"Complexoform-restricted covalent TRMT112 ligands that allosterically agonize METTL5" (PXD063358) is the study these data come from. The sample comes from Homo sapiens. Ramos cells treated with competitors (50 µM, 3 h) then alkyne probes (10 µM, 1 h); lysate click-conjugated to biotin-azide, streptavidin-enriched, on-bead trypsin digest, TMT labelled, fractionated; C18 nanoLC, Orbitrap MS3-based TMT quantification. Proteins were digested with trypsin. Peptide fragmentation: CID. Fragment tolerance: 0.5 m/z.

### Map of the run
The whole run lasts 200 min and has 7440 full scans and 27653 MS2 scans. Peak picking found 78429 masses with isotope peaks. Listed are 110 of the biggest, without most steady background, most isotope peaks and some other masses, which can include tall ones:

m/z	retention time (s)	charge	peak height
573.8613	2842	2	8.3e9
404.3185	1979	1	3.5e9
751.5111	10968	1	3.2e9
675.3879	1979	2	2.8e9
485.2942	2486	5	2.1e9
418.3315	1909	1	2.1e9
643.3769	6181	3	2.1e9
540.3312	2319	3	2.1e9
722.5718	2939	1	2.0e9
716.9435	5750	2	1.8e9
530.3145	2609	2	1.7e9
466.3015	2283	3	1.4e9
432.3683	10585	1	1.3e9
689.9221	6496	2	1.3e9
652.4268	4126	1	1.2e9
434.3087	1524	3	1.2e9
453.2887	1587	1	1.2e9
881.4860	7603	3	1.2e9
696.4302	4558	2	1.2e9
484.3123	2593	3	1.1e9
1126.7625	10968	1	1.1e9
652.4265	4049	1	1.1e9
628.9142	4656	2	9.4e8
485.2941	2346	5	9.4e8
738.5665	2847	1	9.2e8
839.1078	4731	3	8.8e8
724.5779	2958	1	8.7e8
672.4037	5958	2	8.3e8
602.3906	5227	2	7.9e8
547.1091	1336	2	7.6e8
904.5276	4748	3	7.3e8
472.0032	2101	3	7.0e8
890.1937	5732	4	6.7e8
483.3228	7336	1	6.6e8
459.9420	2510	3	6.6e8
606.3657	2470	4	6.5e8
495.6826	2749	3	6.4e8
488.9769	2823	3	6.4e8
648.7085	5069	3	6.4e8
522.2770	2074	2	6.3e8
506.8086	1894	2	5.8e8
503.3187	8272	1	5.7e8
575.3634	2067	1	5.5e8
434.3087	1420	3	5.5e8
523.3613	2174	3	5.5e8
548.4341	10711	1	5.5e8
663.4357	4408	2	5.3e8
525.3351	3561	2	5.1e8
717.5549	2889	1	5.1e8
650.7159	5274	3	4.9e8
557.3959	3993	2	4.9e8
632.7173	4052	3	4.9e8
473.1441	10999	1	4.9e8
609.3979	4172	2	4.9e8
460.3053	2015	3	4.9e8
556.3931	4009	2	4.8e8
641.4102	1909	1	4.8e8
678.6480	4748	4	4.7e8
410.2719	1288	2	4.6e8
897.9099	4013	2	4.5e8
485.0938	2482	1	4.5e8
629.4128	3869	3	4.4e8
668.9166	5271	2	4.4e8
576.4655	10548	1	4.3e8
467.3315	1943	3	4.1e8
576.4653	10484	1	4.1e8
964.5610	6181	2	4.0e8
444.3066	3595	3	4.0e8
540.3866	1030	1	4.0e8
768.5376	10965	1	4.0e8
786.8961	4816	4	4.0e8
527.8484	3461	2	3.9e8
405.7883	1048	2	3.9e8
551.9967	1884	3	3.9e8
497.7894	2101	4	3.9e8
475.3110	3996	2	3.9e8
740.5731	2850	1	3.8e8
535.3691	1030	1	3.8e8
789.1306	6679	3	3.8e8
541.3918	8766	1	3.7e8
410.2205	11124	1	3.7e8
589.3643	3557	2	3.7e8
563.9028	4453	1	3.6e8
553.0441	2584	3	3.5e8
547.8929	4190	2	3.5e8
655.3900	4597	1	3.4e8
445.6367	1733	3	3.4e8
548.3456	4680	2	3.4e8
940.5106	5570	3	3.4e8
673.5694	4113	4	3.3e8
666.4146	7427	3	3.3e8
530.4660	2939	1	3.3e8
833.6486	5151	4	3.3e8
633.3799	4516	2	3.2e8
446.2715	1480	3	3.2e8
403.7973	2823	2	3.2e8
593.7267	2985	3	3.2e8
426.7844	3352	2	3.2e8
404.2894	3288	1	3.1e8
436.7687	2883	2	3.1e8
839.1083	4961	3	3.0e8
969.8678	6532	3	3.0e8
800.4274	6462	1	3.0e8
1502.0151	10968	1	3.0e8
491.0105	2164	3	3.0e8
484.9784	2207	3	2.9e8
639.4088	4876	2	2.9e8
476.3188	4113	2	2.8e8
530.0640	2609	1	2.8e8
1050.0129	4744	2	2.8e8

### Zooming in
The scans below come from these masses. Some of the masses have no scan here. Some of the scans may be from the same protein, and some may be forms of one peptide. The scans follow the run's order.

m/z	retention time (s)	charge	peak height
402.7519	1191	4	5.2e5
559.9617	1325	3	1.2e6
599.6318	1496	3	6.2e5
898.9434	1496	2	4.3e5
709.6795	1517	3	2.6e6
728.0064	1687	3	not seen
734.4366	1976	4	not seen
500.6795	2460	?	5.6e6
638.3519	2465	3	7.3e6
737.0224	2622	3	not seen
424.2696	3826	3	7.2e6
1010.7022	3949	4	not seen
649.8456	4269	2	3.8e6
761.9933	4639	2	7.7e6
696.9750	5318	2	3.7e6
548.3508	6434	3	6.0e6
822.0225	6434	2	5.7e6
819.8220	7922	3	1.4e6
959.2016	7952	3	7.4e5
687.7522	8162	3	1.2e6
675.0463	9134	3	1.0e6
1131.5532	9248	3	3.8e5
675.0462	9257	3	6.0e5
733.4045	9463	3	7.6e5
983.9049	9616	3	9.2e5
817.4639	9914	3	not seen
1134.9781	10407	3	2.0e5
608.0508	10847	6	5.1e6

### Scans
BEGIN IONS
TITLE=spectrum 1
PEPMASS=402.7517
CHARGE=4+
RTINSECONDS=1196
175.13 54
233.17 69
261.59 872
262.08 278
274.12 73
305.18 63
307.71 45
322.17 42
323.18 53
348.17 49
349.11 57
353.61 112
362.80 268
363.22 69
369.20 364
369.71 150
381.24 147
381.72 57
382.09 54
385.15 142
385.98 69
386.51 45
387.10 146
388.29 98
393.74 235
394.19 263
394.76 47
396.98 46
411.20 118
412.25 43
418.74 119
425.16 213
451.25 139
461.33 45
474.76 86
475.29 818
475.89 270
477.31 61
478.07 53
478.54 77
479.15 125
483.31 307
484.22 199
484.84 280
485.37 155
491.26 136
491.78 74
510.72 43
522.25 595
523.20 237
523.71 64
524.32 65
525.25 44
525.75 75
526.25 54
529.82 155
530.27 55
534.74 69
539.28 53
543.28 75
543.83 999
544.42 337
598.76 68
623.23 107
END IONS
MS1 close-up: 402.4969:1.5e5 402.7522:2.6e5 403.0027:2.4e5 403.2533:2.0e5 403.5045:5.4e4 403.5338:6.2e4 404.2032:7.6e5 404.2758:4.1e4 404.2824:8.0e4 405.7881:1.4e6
Sequence: [+304.2071]-K[+304.2071]VIHPYSR
Confidence: 99%
Source protein: Translation machinery-associated protein 16 (TMA16, Q96EY4)
Fragment annotation: {"175.13": "y1", "262.08": "y2", "425.16": "y3", "522.25": "y4", "261.59": "y4++", "387.10": "y6++", "369.20": "b1++", "418.74": "b2++", "475.29": "b3++", "543.83": "b4++", "523.20": "y4 M+1"}

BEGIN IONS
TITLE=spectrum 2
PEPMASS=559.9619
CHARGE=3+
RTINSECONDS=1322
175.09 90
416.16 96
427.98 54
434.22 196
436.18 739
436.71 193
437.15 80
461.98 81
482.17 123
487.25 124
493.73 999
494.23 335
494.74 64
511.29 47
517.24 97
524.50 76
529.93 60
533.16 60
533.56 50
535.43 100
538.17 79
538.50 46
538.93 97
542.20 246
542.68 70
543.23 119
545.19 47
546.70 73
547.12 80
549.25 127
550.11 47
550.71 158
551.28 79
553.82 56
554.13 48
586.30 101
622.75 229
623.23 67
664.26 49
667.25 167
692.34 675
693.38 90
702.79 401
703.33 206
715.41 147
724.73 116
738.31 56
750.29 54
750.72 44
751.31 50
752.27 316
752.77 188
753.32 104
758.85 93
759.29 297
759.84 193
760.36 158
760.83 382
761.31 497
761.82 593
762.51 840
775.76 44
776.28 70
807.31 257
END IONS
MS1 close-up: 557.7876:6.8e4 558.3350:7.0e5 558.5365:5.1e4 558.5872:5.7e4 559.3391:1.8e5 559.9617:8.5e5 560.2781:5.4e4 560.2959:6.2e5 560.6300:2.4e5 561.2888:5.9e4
Sequence: [+304.2071]-EEEDREVAAAVR
Confidence: 99%
Source protein: E3 ubiquitin-protein ligase ZNF598 (ZNF598, Q86UK7)
Fragment annotation: {"175.09": "y1", "416.16": "y4", "487.25": "y5", "586.30": "y6", "715.41": "y7", "436.18": "y8++", "493.73": "y9++", "434.22": "b1", "692.34": "b3", "807.31": "b4", "482.17": "b5++", "546.70": "b6++", "667.25": "b9++", "702.79": "b10++", "752.27": "b11++", "545.19": "b2-H2O", "664.26": "a3", "622.75": "y11++ or b8-H2O++", "693.38": "b3 M+1"}

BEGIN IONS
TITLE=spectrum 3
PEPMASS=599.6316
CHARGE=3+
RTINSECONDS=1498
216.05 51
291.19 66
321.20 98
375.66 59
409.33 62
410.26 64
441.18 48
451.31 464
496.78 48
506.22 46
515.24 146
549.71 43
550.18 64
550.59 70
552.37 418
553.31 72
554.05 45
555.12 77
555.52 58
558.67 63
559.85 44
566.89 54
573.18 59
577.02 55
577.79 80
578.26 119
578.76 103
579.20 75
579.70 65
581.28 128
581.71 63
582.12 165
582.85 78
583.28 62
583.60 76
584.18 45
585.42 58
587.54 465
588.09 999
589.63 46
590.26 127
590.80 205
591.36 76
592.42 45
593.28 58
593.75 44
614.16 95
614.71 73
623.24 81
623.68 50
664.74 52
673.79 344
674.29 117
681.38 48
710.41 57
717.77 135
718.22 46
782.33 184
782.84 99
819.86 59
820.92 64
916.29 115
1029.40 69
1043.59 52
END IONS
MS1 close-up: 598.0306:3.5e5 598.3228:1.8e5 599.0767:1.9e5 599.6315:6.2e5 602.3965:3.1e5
Sequence: NTENNDVEISETK[+304.2071]
Confidence: 99%
Source protein: Telomere-associated protein RIF1 (RIF1, Q5UIP0)
Fragment annotation: {"451.31": "y1", "552.37": "y2", "681.38": "y3", "555.52": "y7++", "216.05": "b2", "573.18": "b5", "916.29": "b8", "1029.40": "b9", "515.24": "b9++", "623.24": "b11++", "673.79": "b12++", "717.77": "y10-H2O++", "782.33": "y11-H2O++", "614.16": "b11-H2O++", "553.31": "y2 M+1"}

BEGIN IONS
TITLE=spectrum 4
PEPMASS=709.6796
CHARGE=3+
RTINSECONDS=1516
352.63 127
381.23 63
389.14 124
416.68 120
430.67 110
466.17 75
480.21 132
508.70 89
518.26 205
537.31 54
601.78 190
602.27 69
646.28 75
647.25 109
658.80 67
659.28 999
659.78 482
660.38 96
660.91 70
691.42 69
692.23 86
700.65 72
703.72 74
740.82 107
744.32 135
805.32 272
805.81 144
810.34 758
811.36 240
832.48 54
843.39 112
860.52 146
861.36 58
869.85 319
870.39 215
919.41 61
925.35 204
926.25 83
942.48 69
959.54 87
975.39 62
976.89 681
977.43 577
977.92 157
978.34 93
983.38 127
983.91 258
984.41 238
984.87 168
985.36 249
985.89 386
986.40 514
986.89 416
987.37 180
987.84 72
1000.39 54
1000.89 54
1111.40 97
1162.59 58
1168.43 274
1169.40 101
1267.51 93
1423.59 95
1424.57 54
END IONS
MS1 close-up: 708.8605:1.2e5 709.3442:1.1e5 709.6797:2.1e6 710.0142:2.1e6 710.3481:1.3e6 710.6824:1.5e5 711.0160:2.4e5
Sequence: [+304.2071]-RNEGVVGGEDYEEVDR
Confidence: 99%
Source protein: E3 ubiquitin-protein ligase ZNF598 (ZNF598, Q86UK7)
Fragment annotation: {"389.14": "y3", "518.26": "y4", "647.25": "y5", "810.34": "y6", "925.35": "y7", "1111.40": "y9", "1168.43": "y10", "1267.51": "y11", "1423.59": "y13", "352.63": "b3++", "381.23": "b4++", "860.52": "b5", "430.67": "b5++", "959.54": "b6", "480.21": "b6++", "508.70": "b7++", "537.31": "b8++", "601.78": "b9++", "659.28": "b10++", "740.82": "b11++", "805.32": "b12++", "869.85": "b13++", "919.41": "b14++", "976.89": "b15++", "744.32": "b4-NH3", "843.39": "b5-NH3", "942.48": "b6-NH3", "832.48": "a5", "811.36": "y6 M+1", "861.36": "b5 M+1", "926.25": "y7 M+1", "1169.40": "y10 M+1", "1424.57": "y13 M+1"}

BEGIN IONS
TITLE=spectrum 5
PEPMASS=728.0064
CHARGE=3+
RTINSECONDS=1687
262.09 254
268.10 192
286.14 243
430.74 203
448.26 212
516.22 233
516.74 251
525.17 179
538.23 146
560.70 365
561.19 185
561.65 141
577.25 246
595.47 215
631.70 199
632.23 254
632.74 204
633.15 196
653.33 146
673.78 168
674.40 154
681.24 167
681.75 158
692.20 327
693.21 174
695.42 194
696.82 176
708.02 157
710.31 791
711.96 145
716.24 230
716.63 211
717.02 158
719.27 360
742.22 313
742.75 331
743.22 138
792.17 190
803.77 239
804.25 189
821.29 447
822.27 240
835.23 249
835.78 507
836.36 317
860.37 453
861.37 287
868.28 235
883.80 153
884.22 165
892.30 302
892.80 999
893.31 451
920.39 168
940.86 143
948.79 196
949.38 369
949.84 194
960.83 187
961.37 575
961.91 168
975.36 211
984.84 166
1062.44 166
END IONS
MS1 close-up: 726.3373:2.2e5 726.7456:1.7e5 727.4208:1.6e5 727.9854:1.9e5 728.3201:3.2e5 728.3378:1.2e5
Sequence: [+304.2071]-LEDNDSAASDPDAETTAR
Confidence: 90%
Source protein: Centrosomal protein of 41 kDa (CEP41, Q9BYV8)
Fragment annotation: {"448.26": "y4", "577.25": "y5", "860.37": "y8", "975.36": "y9", "1062.44": "y10", "710.31": "b11++", "595.47": "b9-H2O++", "861.37": "y8 M+1"}

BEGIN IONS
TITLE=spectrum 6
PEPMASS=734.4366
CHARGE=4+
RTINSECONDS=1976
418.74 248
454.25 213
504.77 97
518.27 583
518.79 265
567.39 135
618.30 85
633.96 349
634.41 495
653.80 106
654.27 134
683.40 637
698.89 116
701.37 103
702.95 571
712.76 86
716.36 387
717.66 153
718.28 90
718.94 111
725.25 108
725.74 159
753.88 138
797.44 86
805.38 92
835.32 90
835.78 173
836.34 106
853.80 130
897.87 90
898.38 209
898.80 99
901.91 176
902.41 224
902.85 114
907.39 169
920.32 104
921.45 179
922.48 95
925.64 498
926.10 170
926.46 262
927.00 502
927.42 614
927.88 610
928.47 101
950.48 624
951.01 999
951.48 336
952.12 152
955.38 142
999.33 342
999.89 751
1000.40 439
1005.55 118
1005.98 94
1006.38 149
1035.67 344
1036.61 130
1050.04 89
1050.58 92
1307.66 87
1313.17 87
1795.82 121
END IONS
Sequence: [+304.2071]-K[+304.2071]VAQPPLSAQATGSGQPTRK[+304.2071]
Confidence: 99%
Source protein: E3 ubiquitin-protein ligase ZNF598 (ZNF598, Q86UK7)
Fragment annotation: {"805.38": "y4", "618.30": "y9++", "654.27": "y10++", "718.28": "y11++", "753.88": "y12++", "797.44": "y13++", "853.80": "y14++", "902.41": "y15++", "951.01": "y16++", "634.41": "y16+++", "1050.04": "y18++", "418.74": "b2++", "454.25": "b3++", "1035.67": "b4", "518.27": "b4++", "1005.55": "y17-H2O++", "1036.61": "b4 M+1"}

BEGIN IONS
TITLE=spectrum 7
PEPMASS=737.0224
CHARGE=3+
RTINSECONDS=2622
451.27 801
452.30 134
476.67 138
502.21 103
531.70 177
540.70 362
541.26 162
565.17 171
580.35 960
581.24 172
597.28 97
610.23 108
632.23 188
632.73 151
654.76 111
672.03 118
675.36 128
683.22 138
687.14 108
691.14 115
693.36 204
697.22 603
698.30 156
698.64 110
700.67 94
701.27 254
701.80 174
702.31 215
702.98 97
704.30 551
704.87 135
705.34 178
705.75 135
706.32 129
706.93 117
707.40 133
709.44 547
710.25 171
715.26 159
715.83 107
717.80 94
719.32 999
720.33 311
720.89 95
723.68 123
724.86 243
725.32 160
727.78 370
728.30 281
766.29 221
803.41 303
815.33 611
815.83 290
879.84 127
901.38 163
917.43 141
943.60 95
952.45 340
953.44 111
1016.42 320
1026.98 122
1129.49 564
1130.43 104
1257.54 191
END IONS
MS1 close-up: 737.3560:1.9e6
Sequence: [+304.2071]-S[+79.9663]NESVDIQDQEEK[+304.2071]
Confidence: 70%
Other contenders: [+304.2071]-SNES[+79.9663]VDIQDQEEK[+304.2071] (prob. 25%)
Source protein: Telomere-associated protein RIF1 (RIF1, Q5UIP0)
Fragment annotation (top candidate): {"451.27": "y1", "580.35": "y2", "709.44": "y3", "952.45": "y5", "540.70": "y6++", "597.28": "y7++", "654.76": "y8++", "715.26": "b3", "901.38": "b5", "1016.42": "b6", "1129.49": "b7", "565.17": "b7++", "1257.54": "b8", "815.33": "b11++", "879.84": "b12++", "697.22": "b3-H2O", "803.41": "b5-H3PO4", "701.80": "b10-H3PO4++", "766.29": "b11-H3PO4++", "452.30": "y1 M+1", "581.24": "y2 M+1", "698.30": "b3-H2O M+1", "710.25": "y3 M+1", "953.44": "y5 M+1", "1130.43": "b7 M+1"}

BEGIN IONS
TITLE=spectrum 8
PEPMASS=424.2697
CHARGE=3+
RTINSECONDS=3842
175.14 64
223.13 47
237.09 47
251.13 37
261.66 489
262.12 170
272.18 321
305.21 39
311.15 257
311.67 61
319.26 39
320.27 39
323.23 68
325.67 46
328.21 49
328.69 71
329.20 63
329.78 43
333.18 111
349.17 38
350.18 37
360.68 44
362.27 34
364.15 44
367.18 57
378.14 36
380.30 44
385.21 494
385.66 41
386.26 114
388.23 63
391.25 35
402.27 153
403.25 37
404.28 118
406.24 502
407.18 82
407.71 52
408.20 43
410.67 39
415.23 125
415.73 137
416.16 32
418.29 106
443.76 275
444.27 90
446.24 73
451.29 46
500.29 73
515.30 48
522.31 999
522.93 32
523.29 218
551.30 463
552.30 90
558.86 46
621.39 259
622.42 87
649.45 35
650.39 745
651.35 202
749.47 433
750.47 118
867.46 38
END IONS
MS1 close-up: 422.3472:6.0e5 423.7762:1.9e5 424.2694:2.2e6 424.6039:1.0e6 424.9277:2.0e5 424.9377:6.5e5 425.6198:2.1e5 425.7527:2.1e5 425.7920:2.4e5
Sequence: [+304.2071]-VFVVHIPR
Confidence: 99%
Source protein: Tumor suppressor ARF (CDKN2A, Q8N726)
Fragment annotation: {"175.14": "y1", "272.18": "y2", "385.21": "y3", "522.31": "y4", "261.66": "y4++", "621.39": "y5", "311.15": "y5++", "360.68": "y6++", "867.46": "y7", "404.28": "b1", "551.30": "b2", "650.39": "b3", "749.47": "b4", "443.76": "b5++", "500.29": "b6++", "418.29": "precursor-H2O+++", "552.30": "b2 M+1", "651.35": "b3 M+1", "750.47": "b4 M+1"}

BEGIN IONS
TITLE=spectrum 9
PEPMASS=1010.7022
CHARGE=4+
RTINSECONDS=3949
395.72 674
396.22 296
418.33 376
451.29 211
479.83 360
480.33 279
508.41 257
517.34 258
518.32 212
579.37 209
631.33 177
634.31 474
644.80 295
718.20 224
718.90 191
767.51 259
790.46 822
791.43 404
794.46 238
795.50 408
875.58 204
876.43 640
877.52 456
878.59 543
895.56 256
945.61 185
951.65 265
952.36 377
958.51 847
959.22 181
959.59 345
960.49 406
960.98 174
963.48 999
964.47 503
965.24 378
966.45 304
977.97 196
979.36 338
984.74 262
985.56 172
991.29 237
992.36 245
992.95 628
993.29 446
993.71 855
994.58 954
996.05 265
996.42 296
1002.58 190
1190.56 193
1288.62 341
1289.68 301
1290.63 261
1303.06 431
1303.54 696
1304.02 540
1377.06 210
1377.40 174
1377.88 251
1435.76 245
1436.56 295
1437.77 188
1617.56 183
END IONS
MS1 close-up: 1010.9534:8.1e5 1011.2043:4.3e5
Sequence: [+304.2071]-EAELESPEVM[+15.9949]PEEEDEDDEDGGEEAPAPGGAGK[+304.2071] picked at isotope +1
Confidence: 90%
Source protein: SURP and G-patch domain-containing protein 2 (SUGP2, Q8IX01)
Fragment annotation: {"451.29": "y1", "508.41": "y2", "579.37": "y3", "790.46": "y6", "395.72": "y6++", "958.51": "y8", "479.83": "y8++", "634.31": "b3", "876.43": "b5", "963.48": "b6", "1288.62": "b9", "1435.76": "b10", "1377.06": "b22++", "644.80": "b9++ or y11++", "791.43": "y6 M+1", "877.52": "b5 M+1", "964.47": "b6 M+1", "1289.68": "b9 M+1"}

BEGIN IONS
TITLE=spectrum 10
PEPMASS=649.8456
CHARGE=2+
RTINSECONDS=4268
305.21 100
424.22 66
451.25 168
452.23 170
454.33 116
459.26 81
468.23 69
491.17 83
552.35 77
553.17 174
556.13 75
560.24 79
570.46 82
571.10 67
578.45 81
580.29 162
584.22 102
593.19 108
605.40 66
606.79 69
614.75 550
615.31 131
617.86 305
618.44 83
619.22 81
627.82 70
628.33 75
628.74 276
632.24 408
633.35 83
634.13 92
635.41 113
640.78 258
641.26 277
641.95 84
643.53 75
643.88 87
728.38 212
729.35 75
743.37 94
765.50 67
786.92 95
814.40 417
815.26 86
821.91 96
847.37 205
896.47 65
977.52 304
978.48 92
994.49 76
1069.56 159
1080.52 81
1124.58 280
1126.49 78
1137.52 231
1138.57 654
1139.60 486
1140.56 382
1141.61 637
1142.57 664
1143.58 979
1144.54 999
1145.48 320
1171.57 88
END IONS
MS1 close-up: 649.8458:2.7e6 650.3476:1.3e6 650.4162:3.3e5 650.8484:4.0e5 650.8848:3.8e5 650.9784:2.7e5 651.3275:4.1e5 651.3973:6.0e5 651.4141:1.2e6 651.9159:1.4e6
Sequence: [+304.2071]-FQYAYFR
Confidence: 90%
Source protein: Transcription termination factor 4, mitochondrial (MTERF4, Q7Z6M4)
Fragment annotation: {"556.13": "y4", "847.37": "y6", "452.23": "b1", "580.29": "b2", "743.37": "b3", "814.40": "b4", "977.52": "b5", "1124.58": "b6", "305.21": "y2-NH3", "468.23": "y3-NH3", "552.35": "a2", "640.78": "precursor-H2O++", "815.26": "b4 M+1", "978.48": "b5 M+1"}

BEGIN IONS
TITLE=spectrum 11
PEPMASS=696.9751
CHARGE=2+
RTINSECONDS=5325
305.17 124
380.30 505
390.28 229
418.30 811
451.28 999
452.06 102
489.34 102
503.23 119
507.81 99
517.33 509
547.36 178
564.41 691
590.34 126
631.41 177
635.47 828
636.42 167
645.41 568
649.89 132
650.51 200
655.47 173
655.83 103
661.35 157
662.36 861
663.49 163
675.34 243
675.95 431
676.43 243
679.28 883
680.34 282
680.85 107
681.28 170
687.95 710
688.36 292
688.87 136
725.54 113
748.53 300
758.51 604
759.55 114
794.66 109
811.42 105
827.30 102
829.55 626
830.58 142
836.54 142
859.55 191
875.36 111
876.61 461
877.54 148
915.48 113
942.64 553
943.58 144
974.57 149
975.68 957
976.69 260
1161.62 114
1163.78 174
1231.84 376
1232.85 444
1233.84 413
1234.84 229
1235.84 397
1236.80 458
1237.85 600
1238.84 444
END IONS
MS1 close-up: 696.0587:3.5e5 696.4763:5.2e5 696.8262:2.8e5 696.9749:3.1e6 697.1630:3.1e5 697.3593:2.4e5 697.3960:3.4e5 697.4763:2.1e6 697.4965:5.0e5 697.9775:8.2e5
Sequence: not identified

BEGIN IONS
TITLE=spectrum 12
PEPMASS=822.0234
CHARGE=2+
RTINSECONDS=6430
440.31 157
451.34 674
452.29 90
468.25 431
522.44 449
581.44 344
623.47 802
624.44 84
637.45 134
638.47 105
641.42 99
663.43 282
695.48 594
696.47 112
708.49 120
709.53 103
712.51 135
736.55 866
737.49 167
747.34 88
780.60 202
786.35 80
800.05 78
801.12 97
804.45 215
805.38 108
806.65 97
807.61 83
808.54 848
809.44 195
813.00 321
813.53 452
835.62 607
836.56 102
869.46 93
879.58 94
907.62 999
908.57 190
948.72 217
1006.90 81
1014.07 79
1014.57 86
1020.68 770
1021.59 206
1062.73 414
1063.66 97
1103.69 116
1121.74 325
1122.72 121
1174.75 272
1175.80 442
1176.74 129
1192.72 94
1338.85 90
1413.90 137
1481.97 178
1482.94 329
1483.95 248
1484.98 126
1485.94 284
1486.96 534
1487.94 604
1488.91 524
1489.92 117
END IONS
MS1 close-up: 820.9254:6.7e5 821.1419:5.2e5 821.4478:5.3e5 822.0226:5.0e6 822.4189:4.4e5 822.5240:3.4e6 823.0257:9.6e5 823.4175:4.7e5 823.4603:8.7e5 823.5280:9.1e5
Sequence: [+304.2071]-YLNIVLTAK[+304.2071]
Confidence: 99%
Source protein: Conserved oligomeric Golgi complex subunit 1 (COG1, Q8WTW3)
Fragment annotation: {"451.34": "y1", "522.44": "y2", "623.47": "y3", "736.55": "y4", "835.62": "y5", "948.72": "y6", "1062.73": "y7", "1175.80": "y8", "468.25": "b1", "581.44": "b2", "695.48": "b3", "808.54": "b4", "907.62": "b5", "1020.68": "b6", "1121.74": "b7", "1192.72": "b8", "1103.69": "b7-H2O", "1174.75": "b8-H2O", "440.31": "a1", "879.58": "a5", "813.00": "precursor-H2O++", "452.29": "y1 M+1", "624.44": "y3 M+1", "696.47": "b3 M+1", "737.49": "y4 M+1", "809.44": "b4 M+1", "836.56": "y5 M+1", "908.57": "b5 M+1", "1021.59": "b6 M+1", "1063.66": "y7 M+1", "1122.72": "b7 M+1", "1176.74": "y8 M+1"}

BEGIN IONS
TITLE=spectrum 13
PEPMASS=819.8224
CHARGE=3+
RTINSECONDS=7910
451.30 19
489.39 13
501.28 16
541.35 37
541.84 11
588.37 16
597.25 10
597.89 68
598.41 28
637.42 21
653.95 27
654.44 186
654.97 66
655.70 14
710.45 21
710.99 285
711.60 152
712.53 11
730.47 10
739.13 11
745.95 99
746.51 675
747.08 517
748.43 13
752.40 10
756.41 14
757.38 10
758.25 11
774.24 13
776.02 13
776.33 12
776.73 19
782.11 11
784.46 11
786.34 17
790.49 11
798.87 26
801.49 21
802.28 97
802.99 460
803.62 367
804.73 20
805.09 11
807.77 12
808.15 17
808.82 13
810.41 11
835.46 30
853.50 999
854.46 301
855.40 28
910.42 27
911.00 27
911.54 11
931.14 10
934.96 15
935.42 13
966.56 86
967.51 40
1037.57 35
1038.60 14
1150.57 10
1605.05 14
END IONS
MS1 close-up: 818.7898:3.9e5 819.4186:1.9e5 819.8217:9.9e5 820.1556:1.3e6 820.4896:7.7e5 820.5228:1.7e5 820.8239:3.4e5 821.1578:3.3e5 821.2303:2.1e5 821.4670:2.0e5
Sequence: [+304.2071]-ALPPAQAGALLLALPPASPSAAR
Confidence: 90%
Source protein: Immunity-related GTPase family Q protein (IRGQ, Q8WZA9)
Fragment annotation: {"853.50": "y9", "966.56": "y10", "1037.57": "y11", "541.35": "b9++", "597.89": "b10++", "654.44": "b11++", "710.99": "b12++", "746.51": "b13++", "802.99": "b14++", "835.46": "y9-H2O", "854.46": "y9 M+1", "967.51": "y10 M+1", "1038.60": "y11 M+1"}

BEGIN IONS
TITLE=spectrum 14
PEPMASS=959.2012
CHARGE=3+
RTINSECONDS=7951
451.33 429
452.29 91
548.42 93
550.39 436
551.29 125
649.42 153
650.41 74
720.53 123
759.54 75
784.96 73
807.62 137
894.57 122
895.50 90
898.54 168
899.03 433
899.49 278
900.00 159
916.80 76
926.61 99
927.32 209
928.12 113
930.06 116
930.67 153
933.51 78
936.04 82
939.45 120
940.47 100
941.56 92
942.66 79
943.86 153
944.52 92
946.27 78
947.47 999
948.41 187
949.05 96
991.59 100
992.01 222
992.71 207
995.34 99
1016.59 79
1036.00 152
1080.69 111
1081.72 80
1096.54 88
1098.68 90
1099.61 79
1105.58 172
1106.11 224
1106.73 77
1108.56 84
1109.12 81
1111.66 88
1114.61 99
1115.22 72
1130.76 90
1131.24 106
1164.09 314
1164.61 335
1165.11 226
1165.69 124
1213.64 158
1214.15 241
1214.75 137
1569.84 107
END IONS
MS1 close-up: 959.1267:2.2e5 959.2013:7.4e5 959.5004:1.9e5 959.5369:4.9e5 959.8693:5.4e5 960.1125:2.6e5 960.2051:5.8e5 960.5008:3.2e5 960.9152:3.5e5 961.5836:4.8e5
Sequence: [+304.2071]-EVLLQQSVM[+15.9949]GYQVWSSAVVK[+304.2071]
Confidence: 99%
Source protein: Conserved oligomeric Golgi complex subunit 1 (COG1, Q8WTW3)
Fragment annotation: {"451.33": "y1", "550.39": "y2", "649.42": "y3", "720.53": "y4", "807.62": "y5", "894.57": "y6", "1080.69": "y7", "995.34": "y15++", "759.54": "b4", "784.96": "b11++", "898.54": "b13++", "992.01": "b14++", "1164.09": "b18++", "452.29": "y1 M+1", "551.29": "y2 M+1", "650.41": "y3 M+1", "895.50": "y6 M+1", "1081.72": "y7 M+1"}

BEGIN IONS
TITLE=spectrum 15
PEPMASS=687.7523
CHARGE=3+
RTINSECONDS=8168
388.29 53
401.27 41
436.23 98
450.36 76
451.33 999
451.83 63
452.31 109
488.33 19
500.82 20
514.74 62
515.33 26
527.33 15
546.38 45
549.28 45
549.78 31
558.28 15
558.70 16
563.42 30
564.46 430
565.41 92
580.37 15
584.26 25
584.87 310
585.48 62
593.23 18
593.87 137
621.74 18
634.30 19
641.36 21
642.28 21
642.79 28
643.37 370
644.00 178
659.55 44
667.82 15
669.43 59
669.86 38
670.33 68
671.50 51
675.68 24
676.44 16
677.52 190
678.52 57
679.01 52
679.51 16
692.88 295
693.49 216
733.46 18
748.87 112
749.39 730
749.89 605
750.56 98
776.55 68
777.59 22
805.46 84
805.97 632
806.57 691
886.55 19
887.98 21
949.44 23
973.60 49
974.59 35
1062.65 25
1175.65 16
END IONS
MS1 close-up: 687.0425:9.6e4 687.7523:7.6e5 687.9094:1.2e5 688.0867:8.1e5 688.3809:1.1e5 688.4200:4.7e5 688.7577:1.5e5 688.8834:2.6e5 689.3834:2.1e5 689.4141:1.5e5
Sequence: [+304.2071]-MPPPPGFSAVVLLK[+304.2071]
Confidence: 90%
Source protein: E3 ubiquitin-protein ligase ZNF598 (ZNF598, Q86UK7)
Fragment annotation: {"451.33": "y1", "564.46": "y2", "677.52": "y3", "776.55": "y4", "436.23": "b1", "514.74": "b7++", "593.87": "b9++", "643.37": "b10++", "692.88": "b11++", "749.39": "b12++", "805.97": "b13++", "546.38": "y2-H2O", "549.28": "b8-H2O++", "584.87": "b9-H2O++", "565.41": "y2 M+1", "678.52": "y3 M+1", "777.59": "y4 M+1"}

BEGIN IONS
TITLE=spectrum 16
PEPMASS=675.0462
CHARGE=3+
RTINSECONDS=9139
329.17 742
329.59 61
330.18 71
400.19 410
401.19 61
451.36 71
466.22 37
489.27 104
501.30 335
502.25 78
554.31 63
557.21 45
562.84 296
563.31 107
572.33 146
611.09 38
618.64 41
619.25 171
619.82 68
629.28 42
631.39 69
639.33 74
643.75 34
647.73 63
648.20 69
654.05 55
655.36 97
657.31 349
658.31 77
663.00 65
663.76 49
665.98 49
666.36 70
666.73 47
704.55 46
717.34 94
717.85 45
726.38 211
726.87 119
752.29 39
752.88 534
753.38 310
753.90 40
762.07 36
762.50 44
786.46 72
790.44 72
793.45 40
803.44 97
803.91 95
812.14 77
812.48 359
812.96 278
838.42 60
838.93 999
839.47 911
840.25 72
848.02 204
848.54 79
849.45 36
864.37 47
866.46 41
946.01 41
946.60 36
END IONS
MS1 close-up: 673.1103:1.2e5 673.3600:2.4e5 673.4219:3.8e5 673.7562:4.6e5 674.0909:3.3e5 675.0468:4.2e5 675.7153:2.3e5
Sequence: [+304.2071]-M[+15.9949]LVEAIM[+15.9949]LLTATAPGR
Confidence: 90%
Source protein: Protein HGH1 homolog (HGH1, Q9BTY7)
Fragment annotation: {"329.17": "y3", "400.19": "y4", "501.30": "y5", "572.33": "y6", "793.45": "b4", "864.37": "b5", "489.27": "b6++", "562.84": "b7++", "619.25": "b8++", "726.38": "b10++", "812.48": "b12++", "848.02": "b13++", "554.31": "y6-H2O", "655.36": "y7-H2O", "717.34": "b10-H2O++", "752.88": "b11-H2O++", "803.44": "b12-H2O++", "838.93": "b13-H2O++", "401.19": "y4 M+1", "502.25": "y5 M+1"}

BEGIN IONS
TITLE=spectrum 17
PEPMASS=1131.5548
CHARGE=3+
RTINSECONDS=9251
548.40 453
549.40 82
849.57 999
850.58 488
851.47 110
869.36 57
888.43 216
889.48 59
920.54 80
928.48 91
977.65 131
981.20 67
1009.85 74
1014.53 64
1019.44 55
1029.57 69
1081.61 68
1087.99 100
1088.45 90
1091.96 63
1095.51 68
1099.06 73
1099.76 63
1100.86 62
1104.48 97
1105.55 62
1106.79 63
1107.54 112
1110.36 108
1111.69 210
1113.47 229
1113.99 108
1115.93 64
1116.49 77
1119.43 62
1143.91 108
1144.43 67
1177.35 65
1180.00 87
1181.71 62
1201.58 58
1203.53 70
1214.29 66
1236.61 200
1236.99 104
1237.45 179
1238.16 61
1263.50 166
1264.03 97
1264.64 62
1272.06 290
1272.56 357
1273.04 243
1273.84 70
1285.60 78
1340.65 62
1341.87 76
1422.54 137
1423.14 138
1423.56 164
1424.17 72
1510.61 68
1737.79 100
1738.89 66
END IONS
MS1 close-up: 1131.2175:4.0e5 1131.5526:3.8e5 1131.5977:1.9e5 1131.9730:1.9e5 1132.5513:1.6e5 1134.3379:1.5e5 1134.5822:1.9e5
Sequence: [+304.2071]-AC[+57.0215]DGGYTSSC[+57.0215]FNLSAMFLQGAPGFPK[+304.2071] picked at isotope +1
Confidence: 85%
Other contenders: something unlisted (prob. 15%)
Source protein: Cytochrome c oxidase assembly factor 7 (COA7, Q96BR5)
Fragment annotation: {"548.40": "y2", "849.57": "y5", "920.54": "y6", "977.65": "y7", "928.48": "b6", "1029.57": "b7", "1116.49": "b8", "1203.53": "b9", "1510.61": "b11", "1737.79": "b13", "869.36": "b13++", "1143.91": "b18++", "1236.61": "b20++", "1272.56": "b21++", "1423.14": "b24++", "1088.45": "a8 or y8-NH3", "549.40": "y2 M+1", "850.58": "y5 M+1", "1738.89": "b13 M+1"}

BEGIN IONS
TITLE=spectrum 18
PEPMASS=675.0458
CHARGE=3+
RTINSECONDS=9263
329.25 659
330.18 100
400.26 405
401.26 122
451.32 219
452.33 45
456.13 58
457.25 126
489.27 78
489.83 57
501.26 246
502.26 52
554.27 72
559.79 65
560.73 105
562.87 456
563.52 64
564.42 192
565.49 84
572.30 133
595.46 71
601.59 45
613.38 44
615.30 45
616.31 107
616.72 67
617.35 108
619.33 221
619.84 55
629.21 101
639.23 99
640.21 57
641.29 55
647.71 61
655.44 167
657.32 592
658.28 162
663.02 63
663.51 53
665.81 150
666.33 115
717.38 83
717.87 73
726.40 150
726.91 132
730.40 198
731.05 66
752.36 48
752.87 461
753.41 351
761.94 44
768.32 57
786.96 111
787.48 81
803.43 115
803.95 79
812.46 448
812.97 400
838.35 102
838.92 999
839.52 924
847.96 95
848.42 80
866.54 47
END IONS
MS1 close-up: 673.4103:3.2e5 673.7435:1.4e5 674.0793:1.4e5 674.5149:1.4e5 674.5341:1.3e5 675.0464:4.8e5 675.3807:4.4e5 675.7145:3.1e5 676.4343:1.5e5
The same precursor as scan 16, but 2 min later. Recurring here: that scan's b8++, b10++, b12++, b13++, y3, y4, y5 and y6.
Sequence: [+304.2071]-M[+15.9949]LVEAIM[+15.9949]LLTATAPGR
Confidence: 90%
Source protein: Protein HGH1 homolog (HGH1, Q9BTY7)
Fragment annotation: {"329.25": "y3", "400.26": "y4", "501.26": "y5", "572.30": "y6", "616.31": "y12++", "730.40": "y14++", "619.33": "b8++", "726.40": "b10++", "761.94": "b11++", "812.46": "b12++", "847.96": "b13++", "554.27": "y6-H2O", "655.44": "y7-H2O", "752.87": "b11-H2O++", "838.92": "b13-H2O++", "401.26": "y4 M+1", "502.26": "y5 M+1"}

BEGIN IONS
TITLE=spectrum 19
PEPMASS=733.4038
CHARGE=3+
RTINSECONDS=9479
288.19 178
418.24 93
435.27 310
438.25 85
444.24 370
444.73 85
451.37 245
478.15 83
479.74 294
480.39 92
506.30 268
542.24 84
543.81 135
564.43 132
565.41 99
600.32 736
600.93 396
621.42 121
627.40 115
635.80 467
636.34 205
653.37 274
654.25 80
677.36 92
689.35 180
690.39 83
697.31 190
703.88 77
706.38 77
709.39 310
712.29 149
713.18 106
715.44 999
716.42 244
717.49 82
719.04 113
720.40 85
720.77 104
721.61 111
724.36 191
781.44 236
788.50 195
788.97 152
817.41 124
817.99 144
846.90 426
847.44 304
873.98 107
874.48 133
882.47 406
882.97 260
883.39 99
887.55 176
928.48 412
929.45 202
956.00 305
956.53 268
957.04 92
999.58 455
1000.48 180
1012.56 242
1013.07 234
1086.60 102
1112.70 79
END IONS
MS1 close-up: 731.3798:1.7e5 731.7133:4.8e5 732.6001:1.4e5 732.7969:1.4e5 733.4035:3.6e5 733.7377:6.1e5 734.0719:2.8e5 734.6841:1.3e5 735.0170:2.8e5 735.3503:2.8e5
Sequence: [+304.2071]-LSPDAVAQLAFQM[+15.9949]AFLR
Confidence: 99%
Source protein: Carnitine O-palmitoyltransferase 2, mitochondrial (CPT2, P23786)
Fragment annotation: {"288.19": "y2", "435.27": "y3", "506.30": "y4", "653.37": "y5", "781.44": "y6", "928.48": "y7", "999.58": "y8", "1112.70": "y9", "788.50": "b5", "887.55": "b6", "444.24": "b6++", "1086.60": "b8", "543.81": "b8++", "600.32": "b9++", "635.80": "b10++", "709.39": "b11++", "846.90": "b13++", "882.47": "b14++", "956.00": "b15++", "1012.56": "b16++", "418.24": "b1 or y3-NH3", "654.25": "y5 M+1", "929.45": "y7 M+1", "1000.48": "y8 M+1"}

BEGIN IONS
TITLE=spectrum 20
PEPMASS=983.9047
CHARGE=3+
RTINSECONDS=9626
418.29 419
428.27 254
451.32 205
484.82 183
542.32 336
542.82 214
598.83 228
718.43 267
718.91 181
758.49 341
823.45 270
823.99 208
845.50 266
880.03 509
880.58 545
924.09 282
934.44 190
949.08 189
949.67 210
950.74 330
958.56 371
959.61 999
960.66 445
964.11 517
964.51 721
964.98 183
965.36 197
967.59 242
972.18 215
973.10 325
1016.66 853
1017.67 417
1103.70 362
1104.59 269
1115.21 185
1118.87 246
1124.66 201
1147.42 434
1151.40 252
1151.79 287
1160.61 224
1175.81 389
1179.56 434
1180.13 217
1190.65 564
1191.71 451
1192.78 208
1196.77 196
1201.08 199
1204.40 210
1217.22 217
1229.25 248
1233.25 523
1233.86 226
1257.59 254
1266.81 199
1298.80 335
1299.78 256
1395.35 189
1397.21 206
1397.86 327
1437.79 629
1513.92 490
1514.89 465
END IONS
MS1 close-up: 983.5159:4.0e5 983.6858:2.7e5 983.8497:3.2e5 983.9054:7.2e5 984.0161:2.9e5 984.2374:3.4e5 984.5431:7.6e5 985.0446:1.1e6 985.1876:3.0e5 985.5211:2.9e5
Sequence: [+304.2071]-LVLSLEPLEHPLISSPSFFSK[+304.2071] picked at isotope +1
Confidence: 99%
Source protein: Telomere-associated protein RIF1 (RIF1, Q5UIP0)
Fragment annotation: {"451.32": "y1", "1016.66": "y6", "1103.70": "y7", "1190.65": "y8", "1513.92": "y11", "1160.61": "y18++", "418.29": "b1", "959.61": "b6", "1298.80": "b9", "718.43": "b10++", "823.45": "b12++", "880.03": "b13++", "960.66": "b6 M+1", "1017.67": "y6 M+1", "1104.59": "y7 M+1", "1191.71": "y8 M+1", "1299.78": "b9 M+1", "1514.89": "y11 M+1"}

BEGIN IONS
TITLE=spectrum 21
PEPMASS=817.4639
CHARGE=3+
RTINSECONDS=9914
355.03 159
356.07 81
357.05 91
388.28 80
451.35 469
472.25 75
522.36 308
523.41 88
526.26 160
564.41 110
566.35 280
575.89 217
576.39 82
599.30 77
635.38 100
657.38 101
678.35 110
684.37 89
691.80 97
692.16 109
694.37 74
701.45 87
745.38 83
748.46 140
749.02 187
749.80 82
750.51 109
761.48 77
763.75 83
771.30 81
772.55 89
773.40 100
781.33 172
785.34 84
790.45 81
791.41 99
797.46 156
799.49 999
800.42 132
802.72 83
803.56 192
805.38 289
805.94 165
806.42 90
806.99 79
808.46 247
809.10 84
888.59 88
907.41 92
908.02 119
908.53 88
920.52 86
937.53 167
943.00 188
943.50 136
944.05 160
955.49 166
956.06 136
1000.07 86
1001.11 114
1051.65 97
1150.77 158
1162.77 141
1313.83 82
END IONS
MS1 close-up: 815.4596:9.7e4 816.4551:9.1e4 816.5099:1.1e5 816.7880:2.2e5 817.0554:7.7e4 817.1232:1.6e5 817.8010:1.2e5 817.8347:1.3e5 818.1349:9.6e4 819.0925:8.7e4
Sequence: [+304.2071]-LFLPLYVYSLENQDK[+304.2071]
Confidence: 99%
Source protein: Protein CLEC16A (CLEC16A, Q2KHT3)
Fragment annotation: {"451.35": "y1", "566.35": "y2", "694.37": "y3", "808.46": "y4", "937.53": "y5", "388.28": "b4++", "888.59": "b5", "1051.65": "b6", "1150.77": "b7", "575.89": "b7++", "1313.83": "b8", "657.38": "b8++", "943.00": "b13++", "790.45": "y4-H2O", "791.41": "y4-NH3", "920.52": "y5-NH3", "748.46": "b10-H2O++"}

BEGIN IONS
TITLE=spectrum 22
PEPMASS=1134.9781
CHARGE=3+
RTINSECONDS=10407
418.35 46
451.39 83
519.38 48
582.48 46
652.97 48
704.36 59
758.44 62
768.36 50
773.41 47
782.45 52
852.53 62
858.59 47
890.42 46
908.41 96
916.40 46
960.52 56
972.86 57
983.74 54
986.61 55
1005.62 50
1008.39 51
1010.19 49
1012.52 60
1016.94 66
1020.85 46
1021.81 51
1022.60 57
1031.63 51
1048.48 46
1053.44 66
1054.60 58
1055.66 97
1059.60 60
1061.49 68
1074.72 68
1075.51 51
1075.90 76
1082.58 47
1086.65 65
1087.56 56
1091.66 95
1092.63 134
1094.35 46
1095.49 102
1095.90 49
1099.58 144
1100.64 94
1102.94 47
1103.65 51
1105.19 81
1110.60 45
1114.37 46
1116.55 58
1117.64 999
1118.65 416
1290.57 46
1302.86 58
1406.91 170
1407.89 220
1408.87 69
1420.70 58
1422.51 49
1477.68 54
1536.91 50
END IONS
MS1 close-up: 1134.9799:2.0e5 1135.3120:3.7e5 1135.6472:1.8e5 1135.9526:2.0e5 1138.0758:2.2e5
Sequence: [+304.2071]-LTPELTPFVLFTGFEPVQVQQYIK[+304.2071]
Confidence: 90%
Source protein: PAX-interacting protein 1 (PAXIP1, Q6ZW49)
Fragment annotation: {"451.39": "y1", "983.74": "y5", "1082.58": "y6", "1406.91": "y9", "418.35": "b1", "519.38": "b2", "858.59": "b5", "1302.86": "b9", "1091.66": "y16-H2O++"}

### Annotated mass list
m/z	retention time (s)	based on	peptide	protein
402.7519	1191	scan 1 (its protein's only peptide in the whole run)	[+304.2071]-K[+304.2071]VIHPYSR	TMA16 (rests on one peptide)
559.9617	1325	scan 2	[+304.2071]-EEEDREVAAAVR	ZNF598
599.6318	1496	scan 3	NTENNDVEISETK[+304.2071]	RIF1
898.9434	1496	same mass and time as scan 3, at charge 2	NTENNDVEISETK[+304.2071]	RIF1
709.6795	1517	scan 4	[+304.2071]-RNEGVVGGEDYEEVDR	ZNF598
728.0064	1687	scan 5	[+304.2071]-LEDNDSAASDPDAETTAR	CEP41
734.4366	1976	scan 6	[+304.2071]-K[+304.2071]VAQPPLSAQATGSGQPTRK[+304.2071]	ZNF598
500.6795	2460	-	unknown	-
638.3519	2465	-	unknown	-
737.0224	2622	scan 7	[+304.2071]-S[+79.9663]NESVDIQDQEEK[+304.2071] (site uncertain)	RIF1
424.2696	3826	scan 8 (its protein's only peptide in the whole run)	[+304.2071]-VFVVHIPR	CDKN2A (rests on one peptide)
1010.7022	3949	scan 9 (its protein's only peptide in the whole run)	[+304.2071]-EAELESPEVM[+15.9949]PEEEDEDDEDGGEEAPAPGGAGK[+304.2071] picked at isotope +1	SUGP2 (rests on one peptide)
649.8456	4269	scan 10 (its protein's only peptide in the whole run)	[+304.2071]-FQYAYFR	MTERF4 (rests on one peptide)
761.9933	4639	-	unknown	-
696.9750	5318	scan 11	unknown	-
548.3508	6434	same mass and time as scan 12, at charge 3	[+304.2071]-YLNIVLTAK[+304.2071]	COG1
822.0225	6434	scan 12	[+304.2071]-YLNIVLTAK[+304.2071]	COG1
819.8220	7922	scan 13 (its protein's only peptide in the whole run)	[+304.2071]-ALPPAQAGALLLALPPASPSAAR	IRGQ (rests on one peptide)
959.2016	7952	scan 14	[+304.2071]-EVLLQQSVM[+15.9949]GYQVWSSAVVK[+304.2071]	COG1
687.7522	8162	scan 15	[+304.2071]-MPPPPGFSAVVLLK[+304.2071]	ZNF598
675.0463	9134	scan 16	[+304.2071]-M[+15.9949]LVEAIM[+15.9949]LLTATAPGR	HGH1
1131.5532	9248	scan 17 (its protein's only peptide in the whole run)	[+304.2071]-AC[+57.0215]DGGYTSSC[+57.0215]FNLSAMFLQGAPGFPK[+304.2071] picked at isotope +1	COA7 (rests on one peptide)
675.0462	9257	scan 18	[+304.2071]-M[+15.9949]LVEAIM[+15.9949]LLTATAPGR	HGH1
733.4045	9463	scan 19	[+304.2071]-LSPDAVAQLAFQM[+15.9949]AFLR	CPT2
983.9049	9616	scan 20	[+304.2071]-LVLSLEPLEHPLISSPSFFSK[+304.2071] picked at isotope +1	RIF1
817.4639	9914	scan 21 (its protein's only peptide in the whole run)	[+304.2071]-LFLPLYVYSLENQDK[+304.2071]	CLEC16A (rests on one peptide)
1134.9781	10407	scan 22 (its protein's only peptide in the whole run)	[+304.2071]-LTPELTPFVLFTGFEPVQVQQYIK[+304.2071]	PAXIP1 (rests on one peptide)
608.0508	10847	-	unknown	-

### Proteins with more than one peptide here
- Scans 2, 4, 6 and 15: 4 peptides of E3 ubiquitin-protein ligase ZNF598 (ZNF598, Q86UK7). These scans cover residues 296-311, 339-350, 515-534 and 680-693 of its 904 residues.
- Scans 3, 7 and 20: 3 peptides of Telomere-associated protein RIF1 (RIF1, Q5UIP0). These scans cover residues 453-473, 1576-1588 and 1751-1763 of its 2472 residues.
- Scans 12 and 14: 2 peptides of Conserved oligomeric Golgi complex subunit 1 (COG1, Q8WTW3). These scans cover residues 672-691 and 815-823 of its 980 residues.